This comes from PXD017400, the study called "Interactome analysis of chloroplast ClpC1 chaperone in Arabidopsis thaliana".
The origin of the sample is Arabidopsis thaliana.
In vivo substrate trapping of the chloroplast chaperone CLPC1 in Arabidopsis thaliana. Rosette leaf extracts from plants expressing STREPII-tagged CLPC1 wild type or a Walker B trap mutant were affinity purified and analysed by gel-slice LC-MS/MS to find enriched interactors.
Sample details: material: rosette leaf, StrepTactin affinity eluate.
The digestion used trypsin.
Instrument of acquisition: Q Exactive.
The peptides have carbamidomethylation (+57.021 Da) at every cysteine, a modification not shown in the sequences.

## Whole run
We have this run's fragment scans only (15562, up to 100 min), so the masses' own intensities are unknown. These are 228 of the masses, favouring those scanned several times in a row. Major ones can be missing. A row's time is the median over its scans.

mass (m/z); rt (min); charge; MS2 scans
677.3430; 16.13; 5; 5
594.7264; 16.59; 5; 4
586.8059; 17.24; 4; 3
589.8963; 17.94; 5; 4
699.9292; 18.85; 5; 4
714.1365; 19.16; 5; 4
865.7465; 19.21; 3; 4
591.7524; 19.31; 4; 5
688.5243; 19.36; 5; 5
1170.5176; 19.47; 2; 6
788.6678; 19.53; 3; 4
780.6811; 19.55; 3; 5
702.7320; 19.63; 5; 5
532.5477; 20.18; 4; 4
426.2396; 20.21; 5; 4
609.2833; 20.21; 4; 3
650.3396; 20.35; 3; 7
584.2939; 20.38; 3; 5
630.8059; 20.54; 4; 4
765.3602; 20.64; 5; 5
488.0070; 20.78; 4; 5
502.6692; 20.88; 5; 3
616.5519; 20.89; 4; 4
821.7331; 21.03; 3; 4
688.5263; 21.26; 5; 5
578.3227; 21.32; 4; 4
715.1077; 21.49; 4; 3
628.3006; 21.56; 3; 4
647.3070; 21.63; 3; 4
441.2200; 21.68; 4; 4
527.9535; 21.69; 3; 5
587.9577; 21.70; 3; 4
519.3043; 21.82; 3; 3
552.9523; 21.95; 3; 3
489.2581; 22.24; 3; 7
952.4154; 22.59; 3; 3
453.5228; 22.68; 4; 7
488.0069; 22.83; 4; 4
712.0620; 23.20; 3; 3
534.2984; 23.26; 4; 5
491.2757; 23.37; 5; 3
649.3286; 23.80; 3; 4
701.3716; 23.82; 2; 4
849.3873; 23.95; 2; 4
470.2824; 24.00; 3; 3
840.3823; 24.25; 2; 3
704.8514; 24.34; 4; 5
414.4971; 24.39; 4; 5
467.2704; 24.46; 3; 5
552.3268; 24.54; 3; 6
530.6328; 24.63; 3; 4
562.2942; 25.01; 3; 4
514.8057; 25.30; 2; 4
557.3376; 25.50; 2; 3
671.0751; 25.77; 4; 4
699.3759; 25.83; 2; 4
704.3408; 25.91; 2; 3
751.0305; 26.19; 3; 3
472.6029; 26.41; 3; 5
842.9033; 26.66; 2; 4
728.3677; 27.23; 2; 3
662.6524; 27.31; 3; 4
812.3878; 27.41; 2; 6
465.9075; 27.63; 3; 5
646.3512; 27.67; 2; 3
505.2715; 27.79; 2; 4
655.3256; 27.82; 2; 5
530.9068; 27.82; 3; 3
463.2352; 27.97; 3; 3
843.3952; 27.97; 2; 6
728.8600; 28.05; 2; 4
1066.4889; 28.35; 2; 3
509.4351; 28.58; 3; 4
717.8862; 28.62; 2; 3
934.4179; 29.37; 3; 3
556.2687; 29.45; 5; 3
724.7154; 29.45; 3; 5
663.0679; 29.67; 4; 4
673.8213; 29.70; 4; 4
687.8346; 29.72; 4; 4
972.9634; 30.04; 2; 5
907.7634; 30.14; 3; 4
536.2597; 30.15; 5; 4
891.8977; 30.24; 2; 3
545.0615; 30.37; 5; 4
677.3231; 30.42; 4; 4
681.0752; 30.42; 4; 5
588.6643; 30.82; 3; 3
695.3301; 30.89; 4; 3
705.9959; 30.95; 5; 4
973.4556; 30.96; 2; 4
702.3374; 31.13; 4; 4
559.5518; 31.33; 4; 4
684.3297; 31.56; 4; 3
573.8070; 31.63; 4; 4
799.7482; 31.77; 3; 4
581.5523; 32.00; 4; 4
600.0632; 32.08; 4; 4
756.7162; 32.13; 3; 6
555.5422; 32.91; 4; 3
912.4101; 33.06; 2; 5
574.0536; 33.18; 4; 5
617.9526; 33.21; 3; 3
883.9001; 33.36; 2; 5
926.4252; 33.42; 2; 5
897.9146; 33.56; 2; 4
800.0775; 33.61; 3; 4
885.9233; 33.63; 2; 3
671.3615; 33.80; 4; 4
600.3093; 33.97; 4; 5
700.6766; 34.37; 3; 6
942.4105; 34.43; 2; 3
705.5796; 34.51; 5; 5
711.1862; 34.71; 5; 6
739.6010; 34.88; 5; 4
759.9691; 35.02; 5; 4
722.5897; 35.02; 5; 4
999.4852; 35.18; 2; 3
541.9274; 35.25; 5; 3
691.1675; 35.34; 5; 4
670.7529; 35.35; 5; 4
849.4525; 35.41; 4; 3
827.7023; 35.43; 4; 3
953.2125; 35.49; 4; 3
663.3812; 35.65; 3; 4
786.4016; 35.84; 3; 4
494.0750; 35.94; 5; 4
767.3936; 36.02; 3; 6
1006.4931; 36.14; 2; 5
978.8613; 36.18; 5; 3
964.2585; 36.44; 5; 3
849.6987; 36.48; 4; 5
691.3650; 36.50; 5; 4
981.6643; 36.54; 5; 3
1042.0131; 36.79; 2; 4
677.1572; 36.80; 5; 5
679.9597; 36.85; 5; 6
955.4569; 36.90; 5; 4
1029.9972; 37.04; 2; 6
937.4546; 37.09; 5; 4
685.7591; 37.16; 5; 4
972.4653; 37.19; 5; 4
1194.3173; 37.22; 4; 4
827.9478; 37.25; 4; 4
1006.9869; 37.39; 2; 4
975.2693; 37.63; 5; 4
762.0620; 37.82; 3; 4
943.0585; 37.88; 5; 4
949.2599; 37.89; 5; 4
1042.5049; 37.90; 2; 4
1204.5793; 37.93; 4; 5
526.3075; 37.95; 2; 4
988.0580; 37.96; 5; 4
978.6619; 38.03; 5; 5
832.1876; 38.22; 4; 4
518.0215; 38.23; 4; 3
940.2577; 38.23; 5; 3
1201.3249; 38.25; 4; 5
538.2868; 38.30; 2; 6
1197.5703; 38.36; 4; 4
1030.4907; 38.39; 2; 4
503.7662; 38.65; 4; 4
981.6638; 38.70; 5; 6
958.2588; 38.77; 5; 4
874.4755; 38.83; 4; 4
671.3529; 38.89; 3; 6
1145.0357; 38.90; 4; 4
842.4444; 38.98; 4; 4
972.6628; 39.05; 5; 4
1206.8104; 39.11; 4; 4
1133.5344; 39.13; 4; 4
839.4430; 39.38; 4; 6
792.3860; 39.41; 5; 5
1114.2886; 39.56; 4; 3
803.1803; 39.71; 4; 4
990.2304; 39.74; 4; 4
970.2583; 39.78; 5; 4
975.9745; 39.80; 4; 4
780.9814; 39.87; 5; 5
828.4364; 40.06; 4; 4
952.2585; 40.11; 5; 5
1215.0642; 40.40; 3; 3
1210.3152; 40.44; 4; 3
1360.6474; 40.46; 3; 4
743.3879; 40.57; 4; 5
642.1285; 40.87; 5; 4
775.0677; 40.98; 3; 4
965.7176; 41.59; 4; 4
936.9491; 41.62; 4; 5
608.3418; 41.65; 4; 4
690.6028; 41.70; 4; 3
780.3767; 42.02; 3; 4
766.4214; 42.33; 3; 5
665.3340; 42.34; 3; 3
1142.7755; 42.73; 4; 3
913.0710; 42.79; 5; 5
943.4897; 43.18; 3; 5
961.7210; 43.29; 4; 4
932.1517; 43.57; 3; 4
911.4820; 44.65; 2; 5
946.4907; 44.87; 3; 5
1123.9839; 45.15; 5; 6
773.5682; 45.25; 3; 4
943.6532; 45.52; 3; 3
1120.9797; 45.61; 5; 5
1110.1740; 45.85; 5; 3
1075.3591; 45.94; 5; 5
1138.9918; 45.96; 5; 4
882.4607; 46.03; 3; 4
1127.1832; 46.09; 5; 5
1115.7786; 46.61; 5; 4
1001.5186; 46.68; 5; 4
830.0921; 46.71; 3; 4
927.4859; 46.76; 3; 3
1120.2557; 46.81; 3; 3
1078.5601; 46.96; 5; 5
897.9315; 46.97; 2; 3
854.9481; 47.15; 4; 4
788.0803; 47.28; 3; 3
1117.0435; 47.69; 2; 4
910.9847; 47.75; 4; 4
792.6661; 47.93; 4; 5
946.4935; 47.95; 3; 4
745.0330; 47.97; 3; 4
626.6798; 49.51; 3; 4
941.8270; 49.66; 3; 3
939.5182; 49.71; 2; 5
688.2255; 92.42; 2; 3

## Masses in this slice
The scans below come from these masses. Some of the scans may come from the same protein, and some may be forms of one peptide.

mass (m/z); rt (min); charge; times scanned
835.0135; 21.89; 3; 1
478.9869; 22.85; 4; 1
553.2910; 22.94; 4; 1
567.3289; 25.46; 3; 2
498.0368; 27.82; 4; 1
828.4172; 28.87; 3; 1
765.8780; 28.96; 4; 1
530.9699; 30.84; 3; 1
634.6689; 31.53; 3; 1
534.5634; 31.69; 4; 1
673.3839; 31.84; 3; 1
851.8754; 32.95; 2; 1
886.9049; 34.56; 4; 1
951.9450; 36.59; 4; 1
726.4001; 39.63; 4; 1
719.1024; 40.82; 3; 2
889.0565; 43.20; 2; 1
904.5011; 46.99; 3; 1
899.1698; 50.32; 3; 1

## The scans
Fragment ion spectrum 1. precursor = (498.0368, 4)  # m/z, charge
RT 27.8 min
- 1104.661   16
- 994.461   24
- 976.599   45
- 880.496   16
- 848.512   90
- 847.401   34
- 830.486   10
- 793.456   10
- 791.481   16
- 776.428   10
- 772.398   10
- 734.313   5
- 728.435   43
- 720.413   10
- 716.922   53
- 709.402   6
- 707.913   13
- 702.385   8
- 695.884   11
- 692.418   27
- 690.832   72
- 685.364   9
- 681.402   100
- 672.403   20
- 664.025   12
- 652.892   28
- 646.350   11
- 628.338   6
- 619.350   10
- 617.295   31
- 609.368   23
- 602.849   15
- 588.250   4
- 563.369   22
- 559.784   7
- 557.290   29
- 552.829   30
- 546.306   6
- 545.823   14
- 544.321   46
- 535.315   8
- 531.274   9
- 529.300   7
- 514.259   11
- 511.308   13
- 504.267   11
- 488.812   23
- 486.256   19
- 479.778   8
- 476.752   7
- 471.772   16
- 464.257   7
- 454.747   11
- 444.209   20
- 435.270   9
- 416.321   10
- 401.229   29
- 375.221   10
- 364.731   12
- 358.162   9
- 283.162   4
Rank 1: AKDELAGSIQKGVEFIRK [99%]
Annotation:
- 1104.661   16 = y9
- 994.461   24 = ?
- 976.599   45 = y8
- 880.496   16 = ?
- 848.512   90 = y7
- 847.401   34 = ?
- 830.486   10 = y7-H2O
- 793.456   10 = ?
- 791.481   16 = y6
- 776.428   10 = ?
- 772.398   10 = b8
- 734.313   5 = ?
- 728.435   43 = ?
- 720.413   10 = ?
- 716.922   53 = y13^2
- 709.402   6 = ?
- 707.913   13 = y13-H2O^2
- 702.385   8 = ?
- 695.884   11 = ?
- 692.418   27 = y5
- 690.832   72 = ?
- 685.364   9 = b7
- 681.402   100 = y12^2
- 672.403   20 = y12-H2O^2
- 664.025   12 = ?
- 652.892   28 = y11^2
- 646.350   11 = ?
- 628.338   6 = b6
- 619.350   10 = ?
- 617.295   31 = ?
- 609.368   23 = y10^2
- 602.849   15 = ?
- 588.250   4 = ?
- 563.369   22 = y4
- 559.784   7 = ?
- 557.290   29 = b5
- 552.829   30 = y9^2
- 546.306   6 = int(EFIR)
- 545.823   14 = ?
- 544.321   46 = y9-NH3^2
- 535.315   8 = ?
- 531.274   9 = ?
- 529.300   7 = a5
- 514.259   11 = ?
- 511.308   13 = ?
- 504.267   11 = ?
- 488.812   23 = y8^2
- 486.256   19 = int(KDEL)
- 479.778   8 = ?
- 476.752   7 = ?
- 471.772   16 = ?
- 464.257   7 = ?
- 454.747   11 = ?
- 444.209   20 = b4
- 435.270   9 = ?
- 416.321   10 = ?
- 401.229   29 = ?
- 375.221   10 = ?
- 364.731   12 = ?
- 358.162   9 = int(DEL)
- 283.162   4 = ?

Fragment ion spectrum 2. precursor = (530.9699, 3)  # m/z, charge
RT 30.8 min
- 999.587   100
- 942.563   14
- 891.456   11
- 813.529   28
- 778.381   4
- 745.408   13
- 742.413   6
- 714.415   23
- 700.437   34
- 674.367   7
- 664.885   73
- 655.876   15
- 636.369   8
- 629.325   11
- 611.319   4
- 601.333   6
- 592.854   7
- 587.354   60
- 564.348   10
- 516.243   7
Rank 1: YVGSGKGELIGEILR [99%]
Annotation:
- 999.587   100 = y9
- 942.563   14 = y8
- 891.456   11 = b9
- 813.529   28 = y7
- 778.381   4 = b8
- 745.408   13 = ?
- 742.413   6 = ?
- 714.415   23 = y14^2
- 700.437   34 = y6
- 674.367   7 = ?
- 664.885   73 = y13^2
- 655.876   15 = y13-H2O^2
- 636.369   8 = y12^2
- 629.325   11 = ?
- 611.319   4 = ?
- 601.333   6 = ?
- 592.854   7 = y11^2
- 587.354   60 = y5
- 564.348   10 = y10^2
- 516.243   7 = ?

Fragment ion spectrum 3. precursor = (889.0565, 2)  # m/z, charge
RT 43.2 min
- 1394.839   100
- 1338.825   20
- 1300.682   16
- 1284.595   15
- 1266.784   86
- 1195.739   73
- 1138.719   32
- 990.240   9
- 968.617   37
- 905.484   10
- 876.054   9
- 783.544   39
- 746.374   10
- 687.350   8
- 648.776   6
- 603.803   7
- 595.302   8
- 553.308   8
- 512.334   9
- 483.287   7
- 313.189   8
Rank 1: VAVLGAAGGIGQPLSLLIK [90%]
Annotation:
- 1394.839   100 = y15
- 1338.825   20 = ?
- 1300.682   16 = ?
- 1284.595   15 = ?
- 1266.784   86 = y13
- 1195.739   73 = y12
- 1138.719   32 = y11
- 990.240   9 = ?
- 968.617   37 = y9
- 905.484   10 = ?
- 876.054   9 = ?
- 783.544   39 = y7
- 746.374   10 = ?
- 687.350   8 = ?
- 648.776   6 = ?
- 603.803   7 = ?
- 595.302   8 = ?
- 553.308   8 = ?
- 512.334   9 = ?
- 483.287   7 = ?
- 313.189   8 = int(LGAA)

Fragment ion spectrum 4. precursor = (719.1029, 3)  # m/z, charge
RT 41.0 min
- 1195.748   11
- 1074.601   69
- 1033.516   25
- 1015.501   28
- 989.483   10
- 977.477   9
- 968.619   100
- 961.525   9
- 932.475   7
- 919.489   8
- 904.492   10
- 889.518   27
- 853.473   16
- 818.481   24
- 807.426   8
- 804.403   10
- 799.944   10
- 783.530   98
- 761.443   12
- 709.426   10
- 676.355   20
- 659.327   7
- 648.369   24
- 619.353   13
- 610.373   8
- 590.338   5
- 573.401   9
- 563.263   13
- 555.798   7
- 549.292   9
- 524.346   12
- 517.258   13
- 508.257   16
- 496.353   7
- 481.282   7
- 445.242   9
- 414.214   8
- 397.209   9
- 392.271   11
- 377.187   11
Relative to scan 3, this peptide measures about 378.19 Da heavier. Shared peaks include scan 3's y7, y9 and y12.
Rank 1: SYKVAVLGAAGGIGQPLSLLIK [90%]
Annotation:
- 1195.748   11 = y12
- 1074.601   69 = b12
- 1033.516   25 = ?
- 1015.501   28 = ?
- 989.483   10 = ?
- 977.477   9 = ?
- 968.619   100 = y9
- 961.525   9 = ?
- 932.475   7 = ?
- 919.489   8 = ?
- 904.492   10 = ?
- 889.518   27 = b9
- 853.473   16 = ?
- 818.481   24 = b8
- 807.426   8 = ?
- 804.403   10 = ?
- 799.944   10 = ?
- 783.530   98 = y7
- 761.443   12 = ?
- 709.426   10 = ?
- 676.355   20 = ?
- 659.327   7 = ?
- 648.369   24 = b6
- 619.353   13 = ?
- 610.373   8 = ?
- 590.338   5 = ?
- 573.401   9 = y5
- 563.263   13 = ?
- 555.798   7 = ?
- 549.292   9 = ?
- 524.346   12 = int(PLSLL)
- 517.258   13 = ?
- 508.257   16 = ?
- 496.353   7 = ?
- 481.282   7 = ?
- 445.242   9 = ?
- 414.214   8 = ?
- 397.209   9 = ?
- 392.271   11 = y7^2
- 377.187   11 = ?

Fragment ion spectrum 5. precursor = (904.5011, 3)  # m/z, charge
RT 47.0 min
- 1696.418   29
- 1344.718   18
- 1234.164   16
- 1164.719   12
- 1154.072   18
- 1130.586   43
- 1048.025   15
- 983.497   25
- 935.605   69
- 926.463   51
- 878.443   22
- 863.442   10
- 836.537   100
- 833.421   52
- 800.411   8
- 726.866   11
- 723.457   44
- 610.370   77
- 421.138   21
Rank 1: GFLGAKQLEDALTGM[Oxidation]DLVIIPAGIPR [60%]; none of these [40%]
Annotation:
- 1696.418   29 = ?
- 1344.718   18 = b13
- 1234.164   16 = ?
- 1164.719   12 = ?
- 1154.072   18 = ?
- 1130.586   43 = b11
- 1048.025   15 = ?
- 983.497   25 = ?
- 935.605   69 = y9
- 926.463   51 = ?
- 878.443   22 = ?
- 863.442   10 = ?
- 836.537   100 = y8
- 833.421   52 = ?
- 800.411   8 = ?
- 726.866   11 = ?
- 723.457   44 = y7
- 610.370   77 = y6
- 421.138   21 = int(TGM[Oxidation]D)

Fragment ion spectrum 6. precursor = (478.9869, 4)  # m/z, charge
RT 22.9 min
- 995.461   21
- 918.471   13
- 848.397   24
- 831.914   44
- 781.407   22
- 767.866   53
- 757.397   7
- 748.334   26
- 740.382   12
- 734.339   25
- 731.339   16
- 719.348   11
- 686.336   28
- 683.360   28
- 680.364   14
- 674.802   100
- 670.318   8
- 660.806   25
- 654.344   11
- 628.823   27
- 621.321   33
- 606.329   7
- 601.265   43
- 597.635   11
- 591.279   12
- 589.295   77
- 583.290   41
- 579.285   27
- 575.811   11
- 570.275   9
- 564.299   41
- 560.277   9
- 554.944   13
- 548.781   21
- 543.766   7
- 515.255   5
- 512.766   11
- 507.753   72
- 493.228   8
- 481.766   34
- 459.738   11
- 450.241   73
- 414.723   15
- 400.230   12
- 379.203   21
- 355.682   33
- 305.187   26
Rank 1: FSRSPYQEHTDFLASK [95%]
Annotation:
- 995.461   21 = b8
- 918.471   13 = y8
- 848.397   24 = b7-H2O
- 831.914   44 = ?
- 781.407   22 = y7
- 767.866   53 = ?
- 757.397   7 = ?
- 748.334   26 = b12^2
- 740.382   12 = ?
- 734.339   25 = ?
- 731.339   16 = ?
- 719.348   11 = ?
- 686.336   28 = ?
- 683.360   28 = ?
- 680.364   14 = y6
- 674.802   100 = b11^2
- 670.318   8 = ?
- 660.806   25 = ?
- 654.344   11 = ?
- 628.823   27 = ?
- 621.321   33 = ?
- 606.329   7 = ?
- 601.265   43 = ?
- 597.635   11 = ?
- 591.279   12 = ?
- 589.295   77 = y15^3
- 583.290   41 = ?
- 579.285   27 = y10-H2O^2
- 575.811   11 = ?
- 570.275   9 = ?
- 564.299   41 = ?
- 560.277   9 = y14^3
- 554.944   13 = ?
- 548.781   21 = ?
- 543.766   7 = ?
- 515.255   5 = y9-H2O^2
- 512.766   11 = ?
- 507.753   72 = ?
- 493.228   8 = ?
- 481.766   34 = ?
- 459.738   11 = y8^2
- 450.241   73 = ?
- 414.723   15 = ?
- 400.230   12 = ?
- 379.203   21 = ?
- 355.682   33 = ?
- 305.187   26 = y3

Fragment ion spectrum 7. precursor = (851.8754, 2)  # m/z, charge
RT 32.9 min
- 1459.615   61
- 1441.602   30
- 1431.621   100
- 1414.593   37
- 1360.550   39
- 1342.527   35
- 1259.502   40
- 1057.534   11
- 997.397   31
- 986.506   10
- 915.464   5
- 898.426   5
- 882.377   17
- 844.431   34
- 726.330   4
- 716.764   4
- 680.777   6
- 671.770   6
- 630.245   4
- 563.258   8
Rank 1: QRYDFGDDFDTVPQ [90%]
Annotation:
- 1459.615   61 = b12
- 1441.602   30 = b12-H2O
- 1431.621   100 = a12
- 1414.593   37 = ?
- 1360.550   39 = b11
- 1342.527   35 = b11-H2O
- 1259.502   40 = b10
- 1057.534   11 = ?
- 997.397   31 = b8
- 986.506   10 = ?
- 915.464   5 = ?
- 898.426   5 = ?
- 882.377   17 = b7
- 844.431   34 = ?
- 726.330   4 = ?
- 716.764   4 = ?
- 680.777   6 = b11^2
- 671.770   6 = b11-H2O^2
- 630.245   4 = b10^2
- 563.258   8 = b4

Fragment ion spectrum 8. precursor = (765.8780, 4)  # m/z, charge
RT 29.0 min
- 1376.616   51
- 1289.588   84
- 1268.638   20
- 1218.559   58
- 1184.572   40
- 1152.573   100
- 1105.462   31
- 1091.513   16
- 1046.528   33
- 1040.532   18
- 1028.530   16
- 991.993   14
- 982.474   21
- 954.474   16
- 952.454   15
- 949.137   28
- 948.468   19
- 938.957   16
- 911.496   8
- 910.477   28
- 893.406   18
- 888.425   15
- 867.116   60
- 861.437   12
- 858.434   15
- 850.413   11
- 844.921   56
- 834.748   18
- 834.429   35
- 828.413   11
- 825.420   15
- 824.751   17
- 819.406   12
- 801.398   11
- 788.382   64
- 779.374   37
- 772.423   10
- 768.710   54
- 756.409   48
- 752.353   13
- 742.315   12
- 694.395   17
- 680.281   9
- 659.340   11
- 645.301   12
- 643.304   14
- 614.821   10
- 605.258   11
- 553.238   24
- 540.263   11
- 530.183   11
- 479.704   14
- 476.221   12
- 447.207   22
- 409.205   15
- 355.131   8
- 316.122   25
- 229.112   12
Rank 1: SPYQEHTDFLASKALSTSKPDPVVEDQA [99%]
Annotation:
- 1376.616   51 = b12
- 1289.588   84 = b11
- 1268.638   20 = ?
- 1218.559   58 = b10
- 1184.572   40 = y11
- 1152.573   100 = b21^2
- 1105.462   31 = b9
- 1091.513   16 = ?
- 1046.528   33 = b19^2
- 1040.532   18 = ?
- 1028.530   16 = ?
- 991.993   14 = ?
- 982.474   21 = b18^2
- 954.474   16 = ?
- 952.454   15 = ?
- 949.137   28 = ?
- 948.468   19 = b26^3
- 938.957   16 = b17^2
- 911.496   8 = ?
- 910.477   28 = ?
- 893.406   18 = ?
- 888.425   15 = b16^2
- 867.116   60 = b24^3
- 861.437   12 = ?
- 858.434   15 = ?
- 850.413   11 = ?
- 844.921   56 = b15^2
- 834.748   18 = ?
- 834.429   35 = y16-NH3^2
- 828.413   11 = ?
- 825.420   15 = ?
- 824.751   17 = ?
- 819.406   12 = y23^3
- 801.398   11 = ?
- 788.382   64 = b14^2
- 779.374   37 = b14-H2O^2
- 772.423   10 = ?
- 768.710   54 = b21^3
- 756.409   48 = ?
- 752.353   13 = ?
- 742.315   12 = b6
- 694.395   17 = ?
- 680.281   9 = ?
- 659.340   11 = ?
- 645.301   12 = b11^2
- 643.304   14 = y12^2
- 614.821   10 = ?
- 605.258   11 = b5
- 553.238   24 = b9^2
- 540.263   11 = y10-H2O^2
- 530.183   11 = ?
- 479.704   14 = b8^2
- 476.221   12 = b4
- 447.207   22 = ?
- 409.205   15 = ?
- 355.131   8 = ?
- 316.122   25 = ?
- 229.112   12 = ?

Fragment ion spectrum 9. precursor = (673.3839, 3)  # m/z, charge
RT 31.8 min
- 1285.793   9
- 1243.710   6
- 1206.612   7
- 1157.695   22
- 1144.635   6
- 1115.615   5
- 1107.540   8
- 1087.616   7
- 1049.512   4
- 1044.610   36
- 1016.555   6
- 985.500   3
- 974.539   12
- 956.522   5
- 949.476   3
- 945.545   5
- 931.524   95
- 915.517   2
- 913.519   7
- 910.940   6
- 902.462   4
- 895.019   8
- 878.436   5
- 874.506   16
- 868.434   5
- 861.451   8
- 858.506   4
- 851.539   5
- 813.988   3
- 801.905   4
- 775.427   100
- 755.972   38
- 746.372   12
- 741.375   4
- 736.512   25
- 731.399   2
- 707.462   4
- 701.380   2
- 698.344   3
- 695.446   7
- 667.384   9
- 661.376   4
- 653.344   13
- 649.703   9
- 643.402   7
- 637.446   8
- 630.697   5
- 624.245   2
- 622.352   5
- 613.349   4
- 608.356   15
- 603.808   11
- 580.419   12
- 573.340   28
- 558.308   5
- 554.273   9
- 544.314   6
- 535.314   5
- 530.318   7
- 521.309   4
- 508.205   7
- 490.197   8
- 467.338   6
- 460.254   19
Rank 1: AGTYDPKKLLGVTTLDVAR [99%]
Annotation:
- 1285.793   9 = y12
- 1243.710   6 = b12
- 1206.612   7 = ?
- 1157.695   22 = y11
- 1144.635   6 = b11
- 1115.615   5 = ?
- 1107.540   8 = ?
- 1087.616   7 = b10
- 1049.512   4 = ?
- 1044.610   36 = y10
- 1016.555   6 = ?
- 985.500   3 = ?
- 974.539   12 = b9
- 956.522   5 = b9-H2O
- 949.476   3 = ?
- 945.545   5 = y17^2
- 931.524   95 = y9
- 915.517   2 = ?
- 913.519   7 = y9-H2O
- 910.940   6 = ?
- 902.462   4 = ?
- 895.019   8 = y16^2
- 878.436   5 = ?
- 874.506   16 = y8
- 868.434   5 = ?
- 861.451   8 = b8
- 858.506   4 = ?
- 851.539   5 = ?
- 813.988   3 = ?
- 801.905   4 = ?
- 775.427   100 = y7
- 755.972   38 = y14^2
- 746.372   12 = ?
- 741.375   4 = ?
- 736.512   25 = ?
- 731.399   2 = ?
- 707.462   4 = ?
- 701.380   2 = ?
- 698.344   3 = ?
- 695.446   7 = ?
- 667.384   9 = parent-H2O^3
- 661.376   4 = ?
- 653.344   13 = ?
- 649.703   9 = y18^3
- 643.402   7 = y12^2
- 637.446   8 = int(PKKLLG)
- 630.697   5 = y17^3
- 624.245   2 = ?
- 622.352   5 = b12^2
- 613.349   4 = b12-H2O^2
- 608.356   15 = ?
- 603.808   11 = ?
- 580.419   12 = int(PKKLL)
- 573.340   28 = y5
- 558.308   5 = ?
- 554.273   9 = ?
- 544.314   6 = b10^2
- 535.314   5 = b10-H2O^2
- 530.318   7 = ?
- 521.309   4 = ?
- 508.205   7 = b5
- 490.197   8 = b5-H2O
- 467.338   6 = int(PKKL)
- 460.254   19 = y4

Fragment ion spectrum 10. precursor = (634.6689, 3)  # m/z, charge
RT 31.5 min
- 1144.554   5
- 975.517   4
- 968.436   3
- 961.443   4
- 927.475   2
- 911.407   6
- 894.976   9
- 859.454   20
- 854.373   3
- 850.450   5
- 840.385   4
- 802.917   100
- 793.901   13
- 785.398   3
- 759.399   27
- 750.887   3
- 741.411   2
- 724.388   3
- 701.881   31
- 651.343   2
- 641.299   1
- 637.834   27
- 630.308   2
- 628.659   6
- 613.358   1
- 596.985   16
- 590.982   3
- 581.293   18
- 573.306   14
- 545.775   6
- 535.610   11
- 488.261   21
Rank 1: [Acetyl]-AALSDKLADAYQNARPR [99%]
Annotation:
- 1144.554   5 = b11-NH3
- 975.517   4 = y8
- 968.436   3 = ?
- 961.443   4 = ?
- 927.475   2 = b9
- 911.407   6 = ?
- 894.976   9 = y16^2
- 859.454   20 = y15^2
- 854.373   3 = ?
- 850.450   5 = y15-H2O^2
- 840.385   4 = ?
- 802.917   100 = y14^2
- 793.901   13 = y14-H2O^2
- 785.398   3 = ?
- 759.399   27 = y13^2
- 750.887   3 = y13-NH3^2
- 741.411   2 = b7
- 724.388   3 = b7-NH3
- 701.881   31 = y12^2
- 651.343   2 = ?
- 641.299   1 = ?
- 637.834   27 = y11^2
- 630.308   2 = ?
- 628.659   6 = parent-H2O^3
- 613.358   1 = y5
- 596.985   16 = y16^3
- 590.982   3 = ?
- 581.293   18 = b11^2
- 573.306   14 = y15^3
- 545.775   6 = y9^2
- 535.610   11 = y14^3
- 488.261   21 = y8^2

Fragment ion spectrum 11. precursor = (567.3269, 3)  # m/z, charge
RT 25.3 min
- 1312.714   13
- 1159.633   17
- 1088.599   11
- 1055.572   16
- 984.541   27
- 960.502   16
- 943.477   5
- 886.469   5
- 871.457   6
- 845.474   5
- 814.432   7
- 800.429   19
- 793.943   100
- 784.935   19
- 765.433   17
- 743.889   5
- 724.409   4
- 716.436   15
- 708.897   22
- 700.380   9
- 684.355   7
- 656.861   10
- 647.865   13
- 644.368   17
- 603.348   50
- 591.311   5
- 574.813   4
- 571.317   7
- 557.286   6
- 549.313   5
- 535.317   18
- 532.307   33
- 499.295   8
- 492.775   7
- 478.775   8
Rank 1: IGLEKAKDELAGSIQK [99%]
Annotation:
- 1312.714   13 = b13
- 1159.633   17 = y11
- 1088.599   11 = y10
- 1055.572   16 = ?
- 984.541   27 = b9
- 960.502   16 = y9
- 943.477   5 = y9-NH3
- 886.469   5 = ?
- 871.457   6 = ?
- 845.474   5 = y8
- 814.432   7 = ?
- 800.429   19 = ?
- 793.943   100 = y15^2
- 784.935   19 = y15-H2O^2
- 765.433   17 = y14^2
- 743.889   5 = ?
- 724.409   4 = ?
- 716.436   15 = y7
- 708.897   22 = y13^2
- 700.380   9 = y13-NH3^2
- 684.355   7 = ?
- 656.861   10 = b13^2
- 647.865   13 = ?
- 644.368   17 = y12^2
- 603.348   50 = y6
- 591.311   5 = ?
- 574.813   4 = ?
- 571.317   7 = y11-H2O^2
- 557.286   6 = ?
- 549.313   5 = b10^2
- 535.317   18 = ?
- 532.307   33 = y5
- 499.295   8 = ?
- 492.775   7 = b9^2
- 478.775   8 = ?

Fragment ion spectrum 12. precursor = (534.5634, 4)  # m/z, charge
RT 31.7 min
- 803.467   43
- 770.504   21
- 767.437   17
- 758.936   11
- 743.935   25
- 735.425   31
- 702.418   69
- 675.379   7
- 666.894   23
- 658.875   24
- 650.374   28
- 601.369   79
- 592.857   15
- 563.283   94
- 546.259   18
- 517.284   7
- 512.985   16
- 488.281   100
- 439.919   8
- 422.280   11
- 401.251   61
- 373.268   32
Rank 1: KGVYDPKKLFGVTTLDVVR [90%]
Annotation:
- 803.467   43 = y7
- 770.504   21 = ?
- 767.437   17 = ?
- 758.936   11 = b14-H2O^2
- 743.935   25 = ?
- 735.425   31 = ?
- 702.418   69 = y6
- 675.379   7 = ?
- 666.894   23 = b12^2
- 658.875   24 = ?
- 650.374   28 = ?
- 601.369   79 = y5
- 592.857   15 = ?
- 563.283   94 = b5
- 546.259   18 = b5-NH3
- 517.284   7 = ?
- 512.985   16 = ?
- 488.281   100 = y4
- 439.919   8 = ?
- 422.280   11 = ?
- 401.251   61 = ?
- 373.268   32 = ?

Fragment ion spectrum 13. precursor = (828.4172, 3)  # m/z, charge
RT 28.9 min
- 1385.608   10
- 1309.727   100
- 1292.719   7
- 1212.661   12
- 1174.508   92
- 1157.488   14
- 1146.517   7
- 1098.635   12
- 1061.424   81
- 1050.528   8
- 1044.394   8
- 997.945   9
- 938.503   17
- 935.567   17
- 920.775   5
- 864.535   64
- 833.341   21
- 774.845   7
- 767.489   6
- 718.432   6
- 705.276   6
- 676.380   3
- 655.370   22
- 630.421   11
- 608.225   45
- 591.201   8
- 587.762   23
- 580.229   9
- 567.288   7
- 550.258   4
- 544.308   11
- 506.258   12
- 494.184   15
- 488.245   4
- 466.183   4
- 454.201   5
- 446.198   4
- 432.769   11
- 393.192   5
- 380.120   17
Rank 1: CVHN[Ammonia-loss]NPQGGNLPNYAPHSAIVLK [60%]; CVHNN[Ammonia-loss]PQGGNLPNYAPHSAIVLK [10%]; none of these [30%]
Annotation (best match):
- 1385.608   10 = b13
- 1309.727   100 = y12
- 1292.719   7 = y12-NH3
- 1212.661   12 = y11
- 1174.508   92 = b11
- 1157.488   14 = b11-NH3
- 1146.517   7 = a11
- 1098.635   12 = y10
- 1061.424   81 = b10
- 1050.528   8 = ?
- 1044.394   8 = b10-NH3
- 997.945   9 = b19-NH3^2
- 938.503   17 = y18^2
- 935.567   17 = y9
- 920.775   5 = ?
- 864.535   64 = y8
- 833.341   21 = b7
- 774.845   7 = b14^2
- 767.489   6 = y7
- 718.432   6 = ?
- 705.276   6 = b6
- 676.380   3 = ?
- 655.370   22 = y12^2
- 630.421   11 = y6
- 608.225   45 = b5
- 591.201   8 = b5-NH3
- 587.762   23 = b11^2
- 580.229   9 = a5
- 567.288   7 = int(PQGGNL)
- 550.258   4 = ?
- 544.308   11 = ?
- 506.258   12 = ?
- 494.184   15 = b4
- 488.245   4 = ?
- 466.183   4 = ?
- 454.201   5 = ?
- 446.198   4 = ?
- 432.769   11 = y8^2
- 393.192   5 = int(APHS)
- 380.120   17 = ?

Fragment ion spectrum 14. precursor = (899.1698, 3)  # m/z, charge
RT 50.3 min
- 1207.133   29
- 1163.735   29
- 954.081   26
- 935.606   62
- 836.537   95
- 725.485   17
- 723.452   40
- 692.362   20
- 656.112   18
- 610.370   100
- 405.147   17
Rank 1: GFLGAKQLEDALTGMDLVIIPAGIPR [60%]; none of these [40%]
Annotation:
- 1207.133   29 = ?
- 1163.735   29 = ?
- 954.081   26 = ?
- 935.606   62 = y9
- 836.537   95 = y8
- 725.485   17 = ?
- 723.452   40 = y7
- 692.362   20 = ?
- 656.112   18 = ?
- 610.370   100 = y6
- 405.147   17 = int(TGMD)

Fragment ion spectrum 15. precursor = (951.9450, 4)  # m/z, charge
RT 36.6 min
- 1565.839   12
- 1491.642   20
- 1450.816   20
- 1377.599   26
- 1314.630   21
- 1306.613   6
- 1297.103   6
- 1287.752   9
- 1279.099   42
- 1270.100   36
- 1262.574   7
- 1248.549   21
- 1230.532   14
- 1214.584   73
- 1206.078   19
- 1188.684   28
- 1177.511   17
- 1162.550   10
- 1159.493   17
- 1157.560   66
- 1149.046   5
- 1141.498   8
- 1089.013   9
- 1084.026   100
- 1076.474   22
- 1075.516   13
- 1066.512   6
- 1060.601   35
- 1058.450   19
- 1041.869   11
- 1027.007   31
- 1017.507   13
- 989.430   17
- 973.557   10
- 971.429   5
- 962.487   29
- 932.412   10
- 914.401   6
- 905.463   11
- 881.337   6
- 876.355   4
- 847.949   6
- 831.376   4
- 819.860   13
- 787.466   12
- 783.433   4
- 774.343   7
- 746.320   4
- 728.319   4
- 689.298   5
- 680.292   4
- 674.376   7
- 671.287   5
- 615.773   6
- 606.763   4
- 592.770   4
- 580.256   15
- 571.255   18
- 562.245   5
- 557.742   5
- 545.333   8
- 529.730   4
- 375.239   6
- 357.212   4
Rank 1: LFSSHSDGTGSTAENFNENDEDYVKSSVLEAVEVK [99%]
Annotation:
- 1565.839   12 = y14
- 1491.642   20 = b15
- 1450.816   20 = y13
- 1377.599   26 = b14
- 1314.630   21 = y23^2
- 1306.613   6 = ?
- 1297.103   6 = ?
- 1287.752   9 = y12
- 1279.099   42 = y22^2
- 1270.100   36 = y22-H2O^2
- 1262.574   7 = ?
- 1248.549   21 = b13
- 1230.532   14 = b13-H2O
- 1214.584   73 = y21^2
- 1206.078   19 = y21-NH3^2
- 1188.684   28 = y11
- 1177.511   17 = b12
- 1162.550   10 = ?
- 1159.493   17 = b12-H2O
- 1157.560   66 = y20^2
- 1149.046   5 = y20-NH3^2
- 1141.498   8 = ?
- 1089.013   9 = ?
- 1084.026   100 = y19^2
- 1076.474   22 = b11
- 1075.516   13 = y19-NH3^2
- 1066.512   6 = ?
- 1060.601   35 = y10
- 1058.450   19 = b11-H2O
- 1041.869   11 = ?
- 1027.007   31 = y18^2
- 1017.507   13 = ?
- 989.430   17 = b10
- 973.557   10 = y9
- 971.429   5 = b10-H2O
- 962.487   29 = y17^2
- 932.412   10 = b9
- 914.401   6 = b9-H2O
- 905.463   11 = y16^2
- 881.337   6 = ?
- 876.355   4 = ?
- 847.949   6 = y15^2
- 831.376   4 = b8
- 819.860   13 = b16^2
- 787.466   12 = y7
- 783.433   4 = y14^2
- 774.343   7 = b7
- 746.320   4 = b15^2
- 728.319   4 = ?
- 689.298   5 = b14^2
- 680.292   4 = b14-H2O^2
- 674.376   7 = y6
- 671.287   5 = ?
- 615.773   6 = b13-H2O^2
- 606.763   4 = ?
- 592.770   4 = ?
- 580.256   15 = b12-H2O^2
- 571.255   18 = ?
- 562.245   5 = ?
- 557.742   5 = ?
- 545.333   8 = y5
- 529.730   4 = b11-H2O^2
- 375.239   6 = ?
- 357.212   4 = y3-H2O

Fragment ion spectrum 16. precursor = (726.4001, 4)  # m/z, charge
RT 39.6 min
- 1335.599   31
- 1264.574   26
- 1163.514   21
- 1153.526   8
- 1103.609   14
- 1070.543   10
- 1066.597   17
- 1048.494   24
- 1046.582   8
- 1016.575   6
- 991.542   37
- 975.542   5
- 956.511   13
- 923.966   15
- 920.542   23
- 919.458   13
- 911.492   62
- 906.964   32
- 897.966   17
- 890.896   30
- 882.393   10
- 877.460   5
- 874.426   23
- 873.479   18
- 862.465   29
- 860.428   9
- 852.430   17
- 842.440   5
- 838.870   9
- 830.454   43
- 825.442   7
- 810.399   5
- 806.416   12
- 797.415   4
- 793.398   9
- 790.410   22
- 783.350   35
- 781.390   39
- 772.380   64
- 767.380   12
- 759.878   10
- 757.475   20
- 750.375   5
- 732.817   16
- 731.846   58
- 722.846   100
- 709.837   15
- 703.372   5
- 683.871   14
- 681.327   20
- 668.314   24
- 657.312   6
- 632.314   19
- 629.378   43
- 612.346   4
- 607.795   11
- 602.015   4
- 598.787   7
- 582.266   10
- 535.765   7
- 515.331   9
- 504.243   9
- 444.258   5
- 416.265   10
Rank 1: AVDKDELTVEERNLLSVAYKNVIGAR [90%]
Annotation:
- 1335.599   31 = ?
- 1264.574   26 = ?
- 1163.514   21 = ?
- 1153.526   8 = ?
- 1103.609   14 = ?
- 1070.543   10 = ?
- 1066.597   17 = y19^2
- 1048.494   24 = ?
- 1046.582   8 = ?
- 1016.575   6 = ?
- 991.542   37 = ?
- 975.542   5 = ?
- 956.511   13 = b17^2
- 923.966   15 = ?
- 920.542   23 = y8
- 919.458   13 = ?
- 911.492   62 = y24^3
- 906.964   32 = b16^2
- 897.966   17 = b16-H2O^2
- 890.896   30 = ?
- 882.393   10 = ?
- 877.460   5 = ?
- 874.426   23 = ?
- 873.479   18 = ?
- 862.465   29 = ?
- 860.428   9 = ?
- 852.430   17 = ?
- 842.440   5 = ?
- 838.870   9 = ?
- 830.454   43 = y22^3
- 825.442   7 = ?
- 810.399   5 = ?
- 806.416   12 = ?
- 797.415   4 = ?
- 793.398   9 = ?
- 790.410   22 = ?
- 783.350   35 = ?
- 781.390   39 = ?
- 772.380   64 = ?
- 767.380   12 = ?
- 759.878   10 = ?
- 757.475   20 = y7
- 750.375   5 = b13^2
- 732.817   16 = ?
- 731.846   58 = ?
- 722.846   100 = ?
- 709.837   15 = ?
- 703.372   5 = ?
- 683.871   14 = y24^4
- 681.327   20 = ?
- 668.314   24 = ?
- 657.312   6 = ?
- 632.314   19 = ?
- 629.378   43 = y6
- 612.346   4 = y6-NH3
- 607.795   11 = ?
- 602.015   4 = ?
- 598.787   7 = ?
- 582.266   10 = ?
- 535.765   7 = ?
- 515.331   9 = y5
- 504.243   9 = ?
- 444.258   5 = ?
- 416.265   10 = y4

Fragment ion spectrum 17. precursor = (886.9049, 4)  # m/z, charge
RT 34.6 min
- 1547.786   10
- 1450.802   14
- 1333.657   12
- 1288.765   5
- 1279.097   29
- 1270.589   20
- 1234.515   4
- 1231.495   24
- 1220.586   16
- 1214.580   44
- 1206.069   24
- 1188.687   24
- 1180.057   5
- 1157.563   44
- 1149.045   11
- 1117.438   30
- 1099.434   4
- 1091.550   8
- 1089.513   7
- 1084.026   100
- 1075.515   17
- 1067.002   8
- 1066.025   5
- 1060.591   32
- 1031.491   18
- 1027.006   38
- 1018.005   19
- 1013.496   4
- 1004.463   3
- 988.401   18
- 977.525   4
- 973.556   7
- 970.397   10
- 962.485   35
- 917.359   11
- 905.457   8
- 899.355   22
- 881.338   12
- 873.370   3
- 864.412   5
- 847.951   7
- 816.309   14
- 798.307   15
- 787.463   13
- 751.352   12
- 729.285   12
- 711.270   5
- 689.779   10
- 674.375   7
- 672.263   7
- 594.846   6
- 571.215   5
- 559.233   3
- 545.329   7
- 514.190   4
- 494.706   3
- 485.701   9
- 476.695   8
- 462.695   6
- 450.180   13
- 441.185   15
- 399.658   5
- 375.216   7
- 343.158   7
Relative to scan 15, the neutral mass is about 260.16 Da lighter. Recurring here: scan 15's y15^2, y16^2, y17^2, y18^2, y19^2, y20^2, y21^2 and y22^2. Shifted by that mass: that scan's b7 to 514.190 (b5 here), b8 to 571.215 (b6 here), b9 to 672.263 (b7 here), b10 to 729.285 (b8 here), b11 to 816.309 (b9 here).
Rank 1: SSHSDGTGSTAENFNENDEDYVKSSVLEAVEVK [99%]
Annotation:
- 1547.786   10 = ?
- 1450.802   14 = y13
- 1333.657   12 = ?
- 1288.765   5 = ?
- 1279.097   29 = y22^2
- 1270.589   20 = y22-NH3^2
- 1234.515   4 = b23-NH3^2
- 1231.495   24 = b13
- 1220.586   16 = ?
- 1214.580   44 = y21^2
- 1206.069   24 = y21-NH3^2
- 1188.687   24 = y11
- 1180.057   5 = ?
- 1157.563   44 = y20^2
- 1149.045   11 = y20-NH3^2
- 1117.438   30 = b12
- 1099.434   4 = b12-H2O
- 1091.550   8 = ?
- 1089.513   7 = ?
- 1084.026   100 = y19^2
- 1075.515   17 = y19-NH3^2
- 1067.002   8 = ?
- 1066.025   5 = ?
- 1060.591   32 = y10
- 1031.491   18 = ?
- 1027.006   38 = y18^2
- 1018.005   19 = y18-H2O^2
- 1013.496   4 = ?
- 1004.463   3 = ?
- 988.401   18 = b11
- 977.525   4 = ?
- 973.556   7 = y9
- 970.397   10 = b11-H2O
- 962.485   35 = y17^2
- 917.359   11 = b10
- 905.457   8 = y16^2
- 899.355   22 = b10-H2O
- 881.338   12 = ?
- 873.370   3 = ?
- 864.412   5 = ?
- 847.951   7 = y15^2
- 816.309   14 = b9
- 798.307   15 = b9-H2O
- 787.463   13 = y7
- 751.352   12 = ?
- 729.285   12 = b8
- 711.270   5 = b8-H2O
- 689.779   10 = b14^2
- 674.375   7 = y6
- 672.263   7 = b7
- 594.846   6 = y11^2
- 571.215   5 = b6
- 559.233   3 = b12^2
- 545.329   7 = y5
- 514.190   4 = b5
- 494.706   3 = b11^2
- 485.701   9 = b11-H2O^2
- 476.695   8 = ?
- 462.695   6 = ?
- 450.180   13 = b10-H2O^2
- 441.185   15 = ?
- 399.658   5 = b9-H2O^2
- 375.216   7 = ?
- 343.158   7 = ?

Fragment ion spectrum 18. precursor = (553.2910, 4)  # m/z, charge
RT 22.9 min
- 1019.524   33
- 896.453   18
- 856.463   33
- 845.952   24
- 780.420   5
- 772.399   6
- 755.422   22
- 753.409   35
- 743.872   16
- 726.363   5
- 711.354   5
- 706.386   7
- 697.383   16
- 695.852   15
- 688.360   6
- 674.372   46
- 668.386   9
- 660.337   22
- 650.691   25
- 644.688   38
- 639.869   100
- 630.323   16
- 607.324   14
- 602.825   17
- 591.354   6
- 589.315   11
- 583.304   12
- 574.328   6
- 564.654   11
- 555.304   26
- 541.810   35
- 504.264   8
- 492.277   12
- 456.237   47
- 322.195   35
Rank 1: AHLPTSVNAN[Deamidated]GKYTSLVGHSR [98%]
Annotation:
- 1019.524   33 = y9
- 896.453   18 = y17^2
- 856.463   33 = y8
- 845.952   24 = ?
- 780.420   5 = ?
- 772.399   6 = ?
- 755.422   22 = y7
- 753.409   35 = ?
- 743.872   16 = y14-H2O^2
- 726.363   5 = ?
- 711.354   5 = ?
- 706.386   7 = b7
- 697.383   16 = ?
- 695.852   15 = y13^2
- 688.360   6 = ?
- 674.372   46 = ?
- 668.386   9 = y6
- 660.337   22 = y12^2
- 650.691   25 = ?
- 644.688   38 = ?
- 639.869   100 = ?
- 630.323   16 = y18^3
- 607.324   14 = b6
- 602.825   17 = y11^2
- 591.354   6 = ?
- 589.315   11 = b6-H2O
- 583.304   12 = ?
- 574.328   6 = ?
- 564.654   11 = ?
- 555.304   26 = y5
- 541.810   35 = ?
- 504.264   8 = ?
- 492.277   12 = ?
- 456.237   47 = y4
- 322.195   35 = ?

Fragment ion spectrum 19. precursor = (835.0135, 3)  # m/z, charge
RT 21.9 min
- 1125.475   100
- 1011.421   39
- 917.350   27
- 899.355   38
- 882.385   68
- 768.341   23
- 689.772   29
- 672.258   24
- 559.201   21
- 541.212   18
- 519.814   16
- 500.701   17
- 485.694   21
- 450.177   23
Compared with scan 17, this peptide measures about 1041.57 Da lighter. The peaks in common include scan 17's b7, b10 and b14^2.
Rank 1: SSHSDGTGSTAENFNENDEDYVK [90%]
Annotation:
- 1125.475   100 = y9
- 1011.421   39 = y8
- 917.350   27 = b10
- 899.355   38 = b10-H2O
- 882.385   68 = y7
- 768.341   23 = y6
- 689.772   29 = b14^2
- 672.258   24 = b7
- 559.201   21 = ?
- 541.212   18 = ?
- 519.814   16 = ?
- 500.701   17 = ?
- 485.694   21 = b11-H2O^2
- 450.177   23 = b10-H2O^2

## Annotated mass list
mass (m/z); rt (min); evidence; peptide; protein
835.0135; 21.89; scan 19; SSHSDGTGSTAENFNENDEDYVK; BBD2
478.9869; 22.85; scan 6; FSRSPYQEHTDFLASK; RPS2C
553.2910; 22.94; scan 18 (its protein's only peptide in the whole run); AHLPTSVNAN[Deamidated]GKYTSLVGHSR; chlorophyllase (A0A7G2DRS7) (rests on one peptide)
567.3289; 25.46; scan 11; IGLEKAKDELAGSIQK; PMDH2
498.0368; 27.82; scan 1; AKDELAGSIQKGVEFIRK; PMDH2
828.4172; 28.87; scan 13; CVHN[Ammonia-loss]NPQGGNLPNYAPHSAIVLK (uncertain); BBD2, if the peptide is right
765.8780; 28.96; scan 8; SPYQEHTDFLASKALSTSKPDPVVEDQA; RPS2C
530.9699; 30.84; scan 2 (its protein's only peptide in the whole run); YVGSGKGELIGEILR; CDSP32 (rests on one peptide)
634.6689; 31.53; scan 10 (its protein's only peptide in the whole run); [Acetyl]-AALSDKLADAYQNARPR; S-adenosyl-L-methionine-dependent methyltransferases superfamily protein (F4I0B5) (rests on one peptide)
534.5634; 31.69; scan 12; KGVYDPKKLFGVTTLDVVR; At3g47520
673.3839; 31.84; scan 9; AGTYDPKKLLGVTTLDVAR; PMDH2
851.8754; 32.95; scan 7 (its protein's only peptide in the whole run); QRYDFGDDFDTVPQ; COP9 signalosome complex subunit 3 (A0A7G2FEI6) (rests on one peptide)
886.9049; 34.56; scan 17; SSHSDGTGSTAENFNENDEDYVKSSVLEAVEVK; BBD2
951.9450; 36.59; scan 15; LFSSHSDGTGSTAENFNENDEDYVKSSVLEAVEVK; BBD2
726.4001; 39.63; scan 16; AVDKDELTVEERNLLSVAYKNVIGAR; GRF1 (or a close relative)
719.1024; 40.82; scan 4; SYKVAVLGAAGGIGQPLSLLIK; At3g47520
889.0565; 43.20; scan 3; VAVLGAAGGIGQPLSLLIK; At3g47520
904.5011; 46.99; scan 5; GFLGAKQLEDALTGM[Oxidation]DLVIIPAGIPR (uncertain); PMDH2, if the peptide is right
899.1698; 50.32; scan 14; GFLGAKQLEDALTGMDLVIIPAGIPR (uncertain); PMDH2, if the peptide is right

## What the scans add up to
- Scans 1, 9 and 11: 3 peptides of Malate dehydrogenase 2, peroxisomal (PMDH2, Q9ZP05). These scans cover residues 176-194 and 332-354 of its 354 residues. Scans 5 and 14 may belong here too.
- Scans 3, 4 and 12: 3 peptides of Malate dehydrogenase, chloroplastic (At3g47520, Q9SN86). These scans cover residues 82-103 and 216-234 of its 403 residues.
- Scans 6 and 8: 2 peptides of Small ribosomal subunit protein uS5x (RPS2C, P49688). These scans cover residues 255-285 of its 285 residues.
- Scans 15, 17 and 19: 3 peptides of Bifunctional nuclease 2 (BBD2, Q93VH2). These scans cover residues 69-103 of its 329 residues. Scan 13 may belong here too.